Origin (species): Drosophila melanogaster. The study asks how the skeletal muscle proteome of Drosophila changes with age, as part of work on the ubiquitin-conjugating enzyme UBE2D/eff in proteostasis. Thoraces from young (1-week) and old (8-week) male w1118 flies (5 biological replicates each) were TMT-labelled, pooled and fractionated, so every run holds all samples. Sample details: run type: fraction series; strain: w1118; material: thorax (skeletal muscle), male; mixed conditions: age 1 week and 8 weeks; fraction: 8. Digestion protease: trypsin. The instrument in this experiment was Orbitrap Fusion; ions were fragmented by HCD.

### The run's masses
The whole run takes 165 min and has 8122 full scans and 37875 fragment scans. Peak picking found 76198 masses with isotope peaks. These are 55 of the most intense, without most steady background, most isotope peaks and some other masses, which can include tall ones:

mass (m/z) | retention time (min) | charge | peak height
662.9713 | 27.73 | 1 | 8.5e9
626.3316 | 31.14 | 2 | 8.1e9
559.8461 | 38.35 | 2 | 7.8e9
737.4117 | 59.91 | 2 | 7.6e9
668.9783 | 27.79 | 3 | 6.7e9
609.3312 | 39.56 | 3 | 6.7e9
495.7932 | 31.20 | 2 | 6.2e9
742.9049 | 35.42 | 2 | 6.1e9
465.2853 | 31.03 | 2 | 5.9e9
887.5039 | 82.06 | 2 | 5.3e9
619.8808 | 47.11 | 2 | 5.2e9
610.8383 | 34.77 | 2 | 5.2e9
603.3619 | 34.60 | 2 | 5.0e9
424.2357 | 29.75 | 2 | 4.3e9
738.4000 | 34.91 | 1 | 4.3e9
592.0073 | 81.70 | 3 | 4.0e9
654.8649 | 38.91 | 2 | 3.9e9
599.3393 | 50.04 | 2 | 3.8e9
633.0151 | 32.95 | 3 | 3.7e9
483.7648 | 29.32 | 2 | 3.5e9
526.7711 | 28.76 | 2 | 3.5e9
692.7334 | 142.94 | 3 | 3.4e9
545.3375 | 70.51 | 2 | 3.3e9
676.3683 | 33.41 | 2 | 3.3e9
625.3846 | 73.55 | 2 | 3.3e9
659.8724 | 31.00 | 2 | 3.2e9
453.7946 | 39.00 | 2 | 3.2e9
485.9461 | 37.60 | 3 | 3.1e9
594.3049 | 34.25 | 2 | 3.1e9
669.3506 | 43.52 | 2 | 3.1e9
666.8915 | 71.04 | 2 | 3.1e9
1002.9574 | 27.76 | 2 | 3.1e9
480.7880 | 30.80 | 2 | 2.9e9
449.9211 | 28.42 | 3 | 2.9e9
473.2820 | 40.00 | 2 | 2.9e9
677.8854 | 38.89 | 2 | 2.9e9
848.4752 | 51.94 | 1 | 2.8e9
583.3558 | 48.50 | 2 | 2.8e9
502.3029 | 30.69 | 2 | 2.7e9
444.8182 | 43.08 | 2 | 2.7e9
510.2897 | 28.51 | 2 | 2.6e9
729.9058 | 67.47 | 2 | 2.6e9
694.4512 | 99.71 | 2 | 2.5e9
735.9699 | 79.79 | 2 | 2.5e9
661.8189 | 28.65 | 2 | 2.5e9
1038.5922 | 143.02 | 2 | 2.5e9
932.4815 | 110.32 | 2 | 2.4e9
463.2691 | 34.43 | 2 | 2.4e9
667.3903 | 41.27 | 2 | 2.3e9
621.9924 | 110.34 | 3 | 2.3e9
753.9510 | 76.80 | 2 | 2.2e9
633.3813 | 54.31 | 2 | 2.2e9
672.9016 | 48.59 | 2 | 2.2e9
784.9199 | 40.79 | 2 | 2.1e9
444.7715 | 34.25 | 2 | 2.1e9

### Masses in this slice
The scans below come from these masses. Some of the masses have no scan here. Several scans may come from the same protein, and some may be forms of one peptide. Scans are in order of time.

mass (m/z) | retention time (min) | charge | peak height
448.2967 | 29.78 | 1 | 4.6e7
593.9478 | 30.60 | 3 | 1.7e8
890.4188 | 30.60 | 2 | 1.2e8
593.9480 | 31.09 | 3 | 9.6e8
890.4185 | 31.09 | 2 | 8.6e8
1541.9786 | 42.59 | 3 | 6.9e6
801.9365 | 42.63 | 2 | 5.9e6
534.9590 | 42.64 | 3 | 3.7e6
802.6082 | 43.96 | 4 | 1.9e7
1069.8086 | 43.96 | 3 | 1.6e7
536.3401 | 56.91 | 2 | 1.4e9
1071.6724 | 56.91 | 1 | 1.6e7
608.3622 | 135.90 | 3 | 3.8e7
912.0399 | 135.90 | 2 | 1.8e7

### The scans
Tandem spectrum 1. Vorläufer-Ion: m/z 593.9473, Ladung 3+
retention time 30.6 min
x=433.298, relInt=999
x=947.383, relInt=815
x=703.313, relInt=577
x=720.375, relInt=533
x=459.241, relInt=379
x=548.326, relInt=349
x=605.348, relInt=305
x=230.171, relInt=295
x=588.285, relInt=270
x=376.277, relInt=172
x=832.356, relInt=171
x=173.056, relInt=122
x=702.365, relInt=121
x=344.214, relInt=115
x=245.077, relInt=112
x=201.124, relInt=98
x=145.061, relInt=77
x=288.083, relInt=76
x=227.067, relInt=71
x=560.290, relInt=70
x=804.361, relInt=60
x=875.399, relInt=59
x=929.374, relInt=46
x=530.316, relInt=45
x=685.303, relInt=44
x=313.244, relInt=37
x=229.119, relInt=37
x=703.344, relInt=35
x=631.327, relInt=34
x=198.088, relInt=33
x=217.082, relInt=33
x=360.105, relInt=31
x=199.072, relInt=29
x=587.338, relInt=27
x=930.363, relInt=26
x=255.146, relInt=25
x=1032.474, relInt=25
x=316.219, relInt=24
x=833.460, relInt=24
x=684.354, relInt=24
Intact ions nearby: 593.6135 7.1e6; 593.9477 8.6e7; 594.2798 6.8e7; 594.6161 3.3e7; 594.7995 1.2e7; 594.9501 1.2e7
Best candidate: [TMT6plex]-NDEDEDLDGDGK[TMT6plex]
How sure: 99%
Other contenders: nothing close
Matched peaks: y1 +K[TMT6plex] (376.277); y2 +G (433.298); y3 +D (548.326); y4 +G (605.348); y5 +D (720.375); y6 +L (833.460); b1 +[TMT6plex]-N (344.214); b2 +D (459.241); b3 +E (588.285); b4 +D (703.313); b5 +E (832.356); b6 +D (947.383); y3-H2O (530.316); y4-H2O (587.338); y5-H2O (702.365); y5-NH3 (703.344); b4-H2O (685.303); b6-H2O (929.374); b6-NH3 (930.363); a1 (316.219); a3 (560.290); a5 (804.361); DG-CO internal (145.061); DG internal (173.056); DL-CO internal (201.124); DE-CO internal (217.082); DE-H2O internal (227.067); DL internal (229.119); DE internal (245.077); DGD internal (288.083); DED internal (360.105); intact tag (230.171)

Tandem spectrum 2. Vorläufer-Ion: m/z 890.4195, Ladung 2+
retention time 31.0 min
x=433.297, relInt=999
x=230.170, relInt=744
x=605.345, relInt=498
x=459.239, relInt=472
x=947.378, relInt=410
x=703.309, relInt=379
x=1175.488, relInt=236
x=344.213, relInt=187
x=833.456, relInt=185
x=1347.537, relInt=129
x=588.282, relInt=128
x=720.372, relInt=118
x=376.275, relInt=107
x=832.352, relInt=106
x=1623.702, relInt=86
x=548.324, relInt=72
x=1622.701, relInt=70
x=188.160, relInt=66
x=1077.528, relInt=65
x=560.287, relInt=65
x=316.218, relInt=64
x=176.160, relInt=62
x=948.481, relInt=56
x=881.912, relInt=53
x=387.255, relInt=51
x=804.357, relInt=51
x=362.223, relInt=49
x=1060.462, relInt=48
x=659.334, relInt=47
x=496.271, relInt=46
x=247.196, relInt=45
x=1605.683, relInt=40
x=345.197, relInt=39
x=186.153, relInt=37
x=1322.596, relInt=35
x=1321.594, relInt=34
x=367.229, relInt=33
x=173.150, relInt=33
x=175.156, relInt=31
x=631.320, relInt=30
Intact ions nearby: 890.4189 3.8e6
The same neutral mass as scan 1, in a different charge state and at about the same time. Recurring here: scan 1's b5, b6, y1, y2, y3, y4, y5 and y6.
Best candidate: [TMT6plex]-NDEDEDLDGDGK[TMT6plex]
How sure: 99%
Other contenders: nothing close
Matched peaks: y1 +K[TMT6plex] (376.275); y2 +G (433.297); y3 +D (548.324); y4 +G (605.345); y5 +D (720.372); y6 +L (833.456); y7 +D (948.481); y8 +E (1077.528); y10 +ED (1321.594); b1 +[TMT6plex]-N (344.213); b2 +D (459.239); b3 +E (588.282); b4 +D (703.309); b5 +E (832.352); b6 +D (947.378); b7 +L (1060.462); b8 +D (1175.488); b10 +GD (1347.537); a1 (316.218); a3 (560.287); a5 (804.357); precursor-NH3 2+ (881.912); intact tag (230.170); y10 13C (1322.596)

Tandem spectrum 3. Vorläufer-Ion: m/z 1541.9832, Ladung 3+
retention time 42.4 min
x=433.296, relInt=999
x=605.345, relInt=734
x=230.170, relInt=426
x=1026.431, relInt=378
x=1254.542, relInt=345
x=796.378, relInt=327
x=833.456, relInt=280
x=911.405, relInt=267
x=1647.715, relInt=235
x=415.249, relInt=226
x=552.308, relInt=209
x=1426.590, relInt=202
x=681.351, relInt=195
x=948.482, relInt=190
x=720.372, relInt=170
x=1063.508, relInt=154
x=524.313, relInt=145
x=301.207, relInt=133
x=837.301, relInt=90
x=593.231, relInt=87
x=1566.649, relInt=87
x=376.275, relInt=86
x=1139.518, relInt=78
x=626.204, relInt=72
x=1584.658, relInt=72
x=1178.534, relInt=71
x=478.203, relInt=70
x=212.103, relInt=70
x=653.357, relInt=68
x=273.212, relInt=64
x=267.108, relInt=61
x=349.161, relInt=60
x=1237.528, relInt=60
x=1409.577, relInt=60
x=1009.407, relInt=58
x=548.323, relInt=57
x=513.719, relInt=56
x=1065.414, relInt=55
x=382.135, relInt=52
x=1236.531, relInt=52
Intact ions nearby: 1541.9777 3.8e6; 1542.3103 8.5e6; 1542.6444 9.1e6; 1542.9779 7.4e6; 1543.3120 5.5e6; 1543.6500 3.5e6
Best candidate: [TMT6plex]-ANHEDDDLDGDGTPNHEDEDLDGDGVPNEEDDDLDGDGK[TMT6plex]
How sure: 99%
Other contenders: nothing close
Matched peaks: y1 +K[TMT6plex] (376.275); y2 +G (433.296); y3 +D (548.323); y4 +G (605.345); y5 +D (720.372); y6 +L (833.456); y7 +D (948.482); y8 +D (1063.508); y9 +D (1178.534); y13 (1647.715); b1 +[TMT6plex]-A (301.207); b2 +N (415.249); b3 +H (552.308); b4 +E (681.351); b5 +D (796.378); b6 +D (911.405); b7 +D (1026.431); b7 2+ (513.719); b8 +L (1139.518); b9 +D (1254.542); b11 +GD (1426.590); b13 +GT (1584.658); b7-NH3 (1009.407); b9-H2O (1236.531); b13-H2O (1566.649); a1 (273.212); a3 (524.313); a4 (653.357); PN internal (212.103); HE internal (267.108); PNH internal (349.161); HED internal (382.135); PNHE internal (478.203); PNHED internal (593.231); intact tag (230.170); b9-H2O 13C (1237.528)

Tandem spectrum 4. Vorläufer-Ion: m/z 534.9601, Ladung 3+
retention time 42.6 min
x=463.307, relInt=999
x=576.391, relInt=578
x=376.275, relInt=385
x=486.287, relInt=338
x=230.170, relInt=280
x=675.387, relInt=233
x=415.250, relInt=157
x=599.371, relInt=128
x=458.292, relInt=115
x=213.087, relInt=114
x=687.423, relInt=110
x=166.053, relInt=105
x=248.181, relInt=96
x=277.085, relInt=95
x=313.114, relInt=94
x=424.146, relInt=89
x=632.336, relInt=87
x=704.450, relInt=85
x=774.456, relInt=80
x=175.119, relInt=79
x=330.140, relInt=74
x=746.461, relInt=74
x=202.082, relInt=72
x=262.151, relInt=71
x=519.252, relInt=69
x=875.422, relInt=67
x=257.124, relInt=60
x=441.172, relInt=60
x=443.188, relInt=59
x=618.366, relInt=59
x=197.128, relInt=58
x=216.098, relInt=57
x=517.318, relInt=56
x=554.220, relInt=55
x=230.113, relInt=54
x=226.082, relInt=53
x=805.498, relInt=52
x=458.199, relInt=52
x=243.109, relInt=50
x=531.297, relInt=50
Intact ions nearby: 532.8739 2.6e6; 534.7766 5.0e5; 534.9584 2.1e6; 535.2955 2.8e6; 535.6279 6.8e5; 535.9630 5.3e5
Best candidate: [Acetyl]-ASNQQINTQLSK[TMT6plex]
How sure: 99%
Other contenders: nothing close
Matched peaks: y1 +K[TMT6plex] (376.275); y2 +S (463.307); y3 +L (576.391); y4 +Q (704.450); y5 +T (805.498); b4 (443.188); y4-NH3 (687.423); b5-NH3 (554.220); SN internal (202.082); NT internal (216.098); TQ internal (230.113); NQ internal (243.109); QQ internal (257.124); SNQ internal (330.140); SNQQ internal (458.199); intact tag (230.170)

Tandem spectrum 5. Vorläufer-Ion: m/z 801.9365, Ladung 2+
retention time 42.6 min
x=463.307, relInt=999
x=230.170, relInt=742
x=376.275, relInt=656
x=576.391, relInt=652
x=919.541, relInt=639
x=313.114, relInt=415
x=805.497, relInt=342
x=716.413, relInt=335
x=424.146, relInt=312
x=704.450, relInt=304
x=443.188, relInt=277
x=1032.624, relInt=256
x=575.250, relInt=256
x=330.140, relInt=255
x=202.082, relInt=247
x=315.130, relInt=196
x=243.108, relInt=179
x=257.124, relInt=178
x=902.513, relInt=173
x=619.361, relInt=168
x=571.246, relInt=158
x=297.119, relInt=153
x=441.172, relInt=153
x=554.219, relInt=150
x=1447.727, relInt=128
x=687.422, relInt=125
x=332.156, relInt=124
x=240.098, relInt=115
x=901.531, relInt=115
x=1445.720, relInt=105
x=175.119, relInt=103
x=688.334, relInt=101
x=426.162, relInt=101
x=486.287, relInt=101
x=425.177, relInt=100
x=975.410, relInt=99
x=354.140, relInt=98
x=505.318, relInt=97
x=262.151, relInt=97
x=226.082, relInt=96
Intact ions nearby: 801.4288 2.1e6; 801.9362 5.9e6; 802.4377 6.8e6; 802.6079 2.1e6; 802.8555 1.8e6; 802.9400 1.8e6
The same neutral mass as scan 4, in a different charge state and at about the same time. Recurring here: that scan's b4, y1, y2, y3, y4 and y5.
Best candidate: [Acetyl]-ASNQQINTQLSK[TMT6plex]
How sure: 99%
Other contenders: nothing close
Matched peaks: y1 +K[TMT6plex] (376.275); y2 +S (463.307); y3 +L (576.391); y4 +Q (704.450); y5 +T (805.497); y6 +N (919.541); y7 +I (1032.624); b3 +[Acetyl]-ASN (315.130); b4 +Q (443.188); b5 +Q (571.246); y4-NH3 (687.422); y6-H2O (901.531); y6-NH3 (902.513); b3-H2O (297.119); b4-H2O (425.177); b4-NH3 (426.162); b5-NH3 (554.219); SN internal (202.082); NQ internal (243.108); QQ internal (257.124); SNQ internal (330.140); intact tag (230.170)

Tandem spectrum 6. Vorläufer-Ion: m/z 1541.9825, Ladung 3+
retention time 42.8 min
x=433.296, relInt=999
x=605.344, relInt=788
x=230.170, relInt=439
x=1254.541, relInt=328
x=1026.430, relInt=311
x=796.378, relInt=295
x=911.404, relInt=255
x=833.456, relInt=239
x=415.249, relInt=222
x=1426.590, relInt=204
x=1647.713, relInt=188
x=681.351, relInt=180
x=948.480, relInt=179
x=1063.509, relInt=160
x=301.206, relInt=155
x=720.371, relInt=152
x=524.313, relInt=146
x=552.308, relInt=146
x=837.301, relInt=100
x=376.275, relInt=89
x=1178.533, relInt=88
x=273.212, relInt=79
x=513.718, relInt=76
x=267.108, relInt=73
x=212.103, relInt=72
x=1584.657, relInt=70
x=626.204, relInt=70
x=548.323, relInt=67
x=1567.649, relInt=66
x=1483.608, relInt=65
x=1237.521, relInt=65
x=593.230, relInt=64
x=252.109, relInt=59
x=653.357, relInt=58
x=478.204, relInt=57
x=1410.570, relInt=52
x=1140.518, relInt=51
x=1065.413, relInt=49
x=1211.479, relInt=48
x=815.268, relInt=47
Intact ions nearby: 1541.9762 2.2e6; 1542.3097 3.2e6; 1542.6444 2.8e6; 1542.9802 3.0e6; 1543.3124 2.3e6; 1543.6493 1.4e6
The same precursor as scan 3 and at about the same time. The peaks in common include that scan's y3, y4, y5, y6, y7, y8, y9 and y13.
Best candidate: [TMT6plex]-ANHEDDDLDGDGTPNHEDEDLDGDGVPNEEDDDLDGDGK[TMT6plex]
How sure: 99%
Other contenders: nothing close
Matched peaks: y1 +K[TMT6plex] (376.275); y2 +G (433.296); y3 +D (548.323); y4 +G (605.344); y5 +D (720.371); y6 +L (833.456); y7 +D (948.480); y8 +D (1063.509); y9 +D (1178.533); y13 (1647.713); b1 +[TMT6plex]-A (301.206); b2 +N (415.249); b3 +H (552.308); b4 +E (681.351); b5 +D (796.378); b6 +D (911.404); b7 +D (1026.430); b7 2+ (513.718); b9 +LD (1254.541); b11 +GD (1426.590); b12 +G (1483.608); b13 +T (1584.657); b9-NH3 (1237.521); a1 (273.212); a3 (524.313); a4 (653.357); PN internal (212.103); NH internal (252.109); HE internal (267.108); PNHE internal (478.204); PNHED internal (593.230); intact tag (230.170)

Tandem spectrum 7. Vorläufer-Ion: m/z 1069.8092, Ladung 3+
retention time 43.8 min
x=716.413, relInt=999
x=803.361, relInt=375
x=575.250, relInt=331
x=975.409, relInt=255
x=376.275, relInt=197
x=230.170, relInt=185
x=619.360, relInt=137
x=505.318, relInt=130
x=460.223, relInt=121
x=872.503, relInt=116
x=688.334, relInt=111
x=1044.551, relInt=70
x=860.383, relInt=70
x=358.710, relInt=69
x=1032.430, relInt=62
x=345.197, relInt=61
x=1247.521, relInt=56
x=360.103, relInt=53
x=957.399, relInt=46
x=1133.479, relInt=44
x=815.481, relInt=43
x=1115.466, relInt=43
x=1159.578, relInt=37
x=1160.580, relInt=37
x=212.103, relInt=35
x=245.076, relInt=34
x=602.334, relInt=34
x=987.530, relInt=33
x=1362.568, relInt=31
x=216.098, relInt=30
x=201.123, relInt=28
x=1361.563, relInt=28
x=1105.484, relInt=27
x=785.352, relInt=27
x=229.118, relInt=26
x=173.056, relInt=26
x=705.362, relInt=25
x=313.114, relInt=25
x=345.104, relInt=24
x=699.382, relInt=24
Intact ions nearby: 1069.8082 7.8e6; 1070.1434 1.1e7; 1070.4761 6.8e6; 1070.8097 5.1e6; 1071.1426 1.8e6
Best candidate: [TMT6plex]-DDDLDGDGTNNSQDEDLDGDGVPNEK[TMT6plex]
How sure: 99%
Other contenders: nothing close
Matched peaks: y1 +K[TMT6plex] (376.275); y2 +E (505.318); y3 +N (619.360); y4 +P (716.413); y4 2+ (358.710); y5 +V (815.481); y6 +G (872.503); y7 +D (987.530); y8 +G (1044.551); y9 +D (1159.578); b1 +[TMT6plex]-D (345.197); b2 +D (460.223); b3 +D (575.250); b4 +L (688.334); b5 +D (803.361); b6 +G (860.383); b7 +D (975.409); b8 +G (1032.430); b9 +T (1133.479); b10 +N (1247.521); b11 +N (1361.563); y3-NH3 (602.334); y4-NH3 (699.382); b5-H2O (785.352); b7-H2O (957.399); b9-H2O (1115.466); a9 (1105.484); DG internal (173.056); DL-CO internal (201.123); PN internal (212.103); TN internal (216.098); DL internal (229.118); DE internal (245.076); DGDG internal (345.104); DED internal (360.103); intact tag (230.170); y9 13C (1160.580); b11 13C (1362.568)

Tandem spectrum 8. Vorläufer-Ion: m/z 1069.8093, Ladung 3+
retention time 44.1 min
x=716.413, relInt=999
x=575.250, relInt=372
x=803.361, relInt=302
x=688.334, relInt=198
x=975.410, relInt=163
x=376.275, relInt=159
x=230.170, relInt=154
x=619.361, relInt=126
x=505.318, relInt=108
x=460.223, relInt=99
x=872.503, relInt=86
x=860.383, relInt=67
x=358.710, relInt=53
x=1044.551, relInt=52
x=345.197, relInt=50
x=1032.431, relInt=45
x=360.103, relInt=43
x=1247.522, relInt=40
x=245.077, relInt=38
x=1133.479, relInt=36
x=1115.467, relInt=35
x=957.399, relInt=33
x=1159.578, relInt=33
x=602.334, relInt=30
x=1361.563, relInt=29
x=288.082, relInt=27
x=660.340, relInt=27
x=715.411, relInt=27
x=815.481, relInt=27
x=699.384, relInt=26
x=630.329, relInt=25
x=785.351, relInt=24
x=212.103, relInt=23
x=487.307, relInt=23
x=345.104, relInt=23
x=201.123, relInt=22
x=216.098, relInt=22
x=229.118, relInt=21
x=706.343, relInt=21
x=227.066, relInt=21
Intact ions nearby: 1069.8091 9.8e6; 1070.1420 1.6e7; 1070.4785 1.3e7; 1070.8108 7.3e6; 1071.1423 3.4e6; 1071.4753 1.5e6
The same precursor as scan 7 and at about the same time. Shared peaks include scan 7's y2, y3, y4, y4 2+, y5, y6, y8 and y9.
Best candidate: [TMT6plex]-DDDLDGDGTNNSQDEDLDGDGVPNEK[TMT6plex]
How sure: 99%
Other contenders: nothing close
Matched peaks: y1 +K[TMT6plex] (376.275); y2 +E (505.318); y3 +N (619.361); y4 +P (716.413); y4 2+ (358.710); y5 +V (815.481); y6 +G (872.503); y8 +GD (1044.551); y9 +D (1159.578); b1 +[TMT6plex]-D (345.197); b2 +D (460.223); b3 +D (575.250); b4 +L (688.334); b5 +D (803.361); b6 +G (860.383); b7 +D (975.410); b8 +G (1032.431); b9 +T (1133.479); b10 +N (1247.522); b11 +N (1361.563); y2-H2O (487.307); y3-NH3 (602.334); y4-NH3 (699.384); b5-H2O (785.351); b7-H2O (957.399); b9-H2O (1115.467); a4 (660.340); DL-CO internal (201.123); PN internal (212.103); TN internal (216.098); DE-H2O internal (227.066); DL internal (229.118); DE internal (245.077); DGD internal (288.082); DGDG internal (345.104); DED internal (360.103); intact tag (230.170)

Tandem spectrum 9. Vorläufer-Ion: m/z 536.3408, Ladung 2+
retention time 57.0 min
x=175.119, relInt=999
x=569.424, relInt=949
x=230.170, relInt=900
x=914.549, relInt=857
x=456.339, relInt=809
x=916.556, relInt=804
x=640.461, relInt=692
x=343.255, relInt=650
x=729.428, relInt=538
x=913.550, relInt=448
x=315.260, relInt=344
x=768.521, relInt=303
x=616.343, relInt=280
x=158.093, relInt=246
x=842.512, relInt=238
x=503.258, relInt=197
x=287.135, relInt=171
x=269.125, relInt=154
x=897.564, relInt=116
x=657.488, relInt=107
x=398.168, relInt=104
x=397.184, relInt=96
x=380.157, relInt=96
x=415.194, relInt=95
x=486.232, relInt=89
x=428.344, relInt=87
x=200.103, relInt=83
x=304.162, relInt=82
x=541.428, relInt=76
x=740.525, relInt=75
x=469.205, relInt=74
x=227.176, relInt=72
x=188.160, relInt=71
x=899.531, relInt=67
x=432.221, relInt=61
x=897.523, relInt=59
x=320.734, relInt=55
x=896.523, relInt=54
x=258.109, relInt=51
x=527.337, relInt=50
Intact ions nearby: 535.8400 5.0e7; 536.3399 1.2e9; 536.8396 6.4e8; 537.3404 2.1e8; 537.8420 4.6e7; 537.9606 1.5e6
Best candidate: [TMT6plex]-LLLAQER
How sure: 99%
Other contenders: nothing close
Matched peaks: y1 +R (175.119); y2 +E (304.162); y3 +Q (432.221); y4 +A (503.258); y5 +L (616.343); y6 +L (729.428); b1 +[TMT6plex]-L (343.255); b2 +L (456.339); b3 +L (569.424); b4 +A (640.461); b5 +Q (768.521); b6 +E (897.564); y1-NH3 (158.093); y2-NH3 (287.135); y3-NH3 (415.194); y4-NH3 (486.232); a1 (315.260); a2 (428.344); a3 (541.428); a5 (740.525); precursor-H2O 2+ (527.337); AQ internal (200.103); LL internal (227.176); QE internal (258.109); intact tag (230.170)

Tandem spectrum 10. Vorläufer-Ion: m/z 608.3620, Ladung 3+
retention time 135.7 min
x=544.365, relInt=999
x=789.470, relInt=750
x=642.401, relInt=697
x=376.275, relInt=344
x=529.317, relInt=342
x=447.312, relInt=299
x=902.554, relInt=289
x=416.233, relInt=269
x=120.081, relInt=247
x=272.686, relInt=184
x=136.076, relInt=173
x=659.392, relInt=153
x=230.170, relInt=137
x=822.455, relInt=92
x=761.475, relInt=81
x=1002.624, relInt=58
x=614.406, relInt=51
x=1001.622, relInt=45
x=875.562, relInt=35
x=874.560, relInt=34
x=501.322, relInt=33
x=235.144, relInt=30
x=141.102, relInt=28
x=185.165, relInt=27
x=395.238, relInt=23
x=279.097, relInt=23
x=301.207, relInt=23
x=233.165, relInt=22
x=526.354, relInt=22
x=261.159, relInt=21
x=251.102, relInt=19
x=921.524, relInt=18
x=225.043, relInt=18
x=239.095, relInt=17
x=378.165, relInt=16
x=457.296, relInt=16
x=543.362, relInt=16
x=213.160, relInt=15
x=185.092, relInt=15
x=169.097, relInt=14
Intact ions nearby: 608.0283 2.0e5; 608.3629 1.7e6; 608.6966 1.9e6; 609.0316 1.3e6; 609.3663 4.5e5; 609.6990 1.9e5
Best candidate: [TMT6plex]-ADIIFLVYDPAK[TMT6plex]
How sure: 99%
Other contenders: nothing close
Matched peaks: y1 +K[TMT6plex] (376.275); y2 +A (447.312); y3 +P (544.365); y3 2+ (272.686); y4 +D (659.392); y5 +Y (822.455); y6 +V (921.524); b1 +[TMT6plex]-A (301.207); b2 +D (416.233); b3 +I (529.317); b4 +I (642.401); b5 +F (789.470); b6 +L (902.554); b7 +V (1001.622); y3-H2O (526.354); a3 (501.322); a4 (614.406); a5 (761.475); a6 (874.560); PA-CO internal (141.102); PA internal (169.097); LV-CO internal (185.165); LV internal (213.160); IF-CO internal (233.165); YD-CO internal (251.102); IF internal (261.159); YD internal (279.097); VYD internal (378.165); immonium F (120.081); immonium Y (136.076); intact tag (230.170); a6 13C (875.562)

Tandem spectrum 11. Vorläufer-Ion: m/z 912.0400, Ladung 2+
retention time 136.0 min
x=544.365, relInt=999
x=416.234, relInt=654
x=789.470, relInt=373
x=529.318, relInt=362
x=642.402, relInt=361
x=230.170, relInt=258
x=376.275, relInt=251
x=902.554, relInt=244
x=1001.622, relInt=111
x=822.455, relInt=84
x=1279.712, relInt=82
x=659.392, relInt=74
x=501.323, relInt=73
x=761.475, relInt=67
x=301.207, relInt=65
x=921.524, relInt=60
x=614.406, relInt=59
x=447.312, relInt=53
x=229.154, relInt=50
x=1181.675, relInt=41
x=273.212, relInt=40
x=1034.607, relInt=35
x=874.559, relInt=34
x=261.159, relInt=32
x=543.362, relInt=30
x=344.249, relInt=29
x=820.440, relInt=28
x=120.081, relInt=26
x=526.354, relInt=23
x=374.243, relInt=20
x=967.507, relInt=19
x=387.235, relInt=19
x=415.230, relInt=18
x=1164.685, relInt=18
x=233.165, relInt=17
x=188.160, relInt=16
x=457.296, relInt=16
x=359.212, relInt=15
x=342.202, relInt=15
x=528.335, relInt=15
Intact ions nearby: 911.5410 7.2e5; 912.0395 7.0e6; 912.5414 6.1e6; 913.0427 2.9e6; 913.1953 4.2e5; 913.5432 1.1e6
Same neutral mass as scan 10, at another charge and at about the same time. Recurring here: that scan's b6, b7, y1, y2, y3, y4, y5 and y6.
Best candidate: [TMT6plex]-ADIIFLVYDPAK[TMT6plex]
How sure: 99%
Other contenders: nothing close
Matched peaks: y1 +K[TMT6plex] (376.275); y2 +A (447.312); y3 +P (544.365); y4 +D (659.392); y5 +Y (822.455); y6 +V (921.524); y7 +L (1034.607); y8 +F (1181.675); b1 +[TMT6plex]-A (301.207); b2 +D (416.234); b3 +I (529.318); b4 +I (642.402); b5 +F (789.470); b6 +L (902.554); b7 +V (1001.622); b8 +Y (1164.685); b9 +D (1279.712); y3-H2O (526.354); a1 (273.212); a3 (501.323); a4 (614.406); a5 (761.475); a6 (874.559); IF-CO internal (233.165); IF internal (261.159); DII internal (342.202); IIF internal (374.243); immonium F (120.081); intact tag (230.170)

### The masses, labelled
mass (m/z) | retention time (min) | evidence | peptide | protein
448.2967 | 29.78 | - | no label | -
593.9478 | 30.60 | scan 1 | [TMT6plex]-NDEDEDLDGDGK[TMT6plex] | RE64894p (Q494H0)
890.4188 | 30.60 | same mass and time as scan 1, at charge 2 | [TMT6plex]-NDEDEDLDGDGK[TMT6plex] | RE64894p (Q494H0)
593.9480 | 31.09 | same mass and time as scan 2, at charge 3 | [TMT6plex]-NDEDEDLDGDGK[TMT6plex] | RE64894p (Q494H0)
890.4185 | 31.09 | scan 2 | [TMT6plex]-NDEDEDLDGDGK[TMT6plex] | RE64894p (Q494H0)
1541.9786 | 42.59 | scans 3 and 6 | [TMT6plex]-ANHEDDDLDGDGTPNHEDEDLDGDGVPNEEDDDLDGDGK[TMT6plex] | RE64894p (Q494H0)
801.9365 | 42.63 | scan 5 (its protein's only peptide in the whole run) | [Acetyl]-ASNQQINTQLSK[TMT6plex] | Tpt (rests on one peptide)
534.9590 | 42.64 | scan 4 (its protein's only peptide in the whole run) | [Acetyl]-ASNQQINTQLSK[TMT6plex] | Tpt (rests on one peptide)
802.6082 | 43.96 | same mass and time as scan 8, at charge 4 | [TMT6plex]-DDDLDGDGTNNSQDEDLDGDGVPNEK[TMT6plex] | RE64894p (Q494H0)
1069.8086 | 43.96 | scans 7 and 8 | [TMT6plex]-DDDLDGDGTNNSQDEDLDGDGVPNEK[TMT6plex] | RE64894p (Q494H0)
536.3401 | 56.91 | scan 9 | [TMT6plex]-LLLAQER | RE64894p (Q494H0)
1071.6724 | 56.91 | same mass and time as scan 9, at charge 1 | [TMT6plex]-LLLAQER | RE64894p (Q494H0)
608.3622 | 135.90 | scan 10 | [TMT6plex]-ADIIFLVYDPAK[TMT6plex] | RE64894p (Q494H0)
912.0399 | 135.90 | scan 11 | [TMT6plex]-ADIIFLVYDPAK[TMT6plex] | RE64894p (Q494H0)

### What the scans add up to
- Scans 1, 2, 3, 6, 7, 8, 9, 10 and 11: 5 peptides of RE64894p (CG9297, Q494H0). These scans cover residues 166-204, 219-230, 248-273, 673-684 and 761-767 of its 930 residues.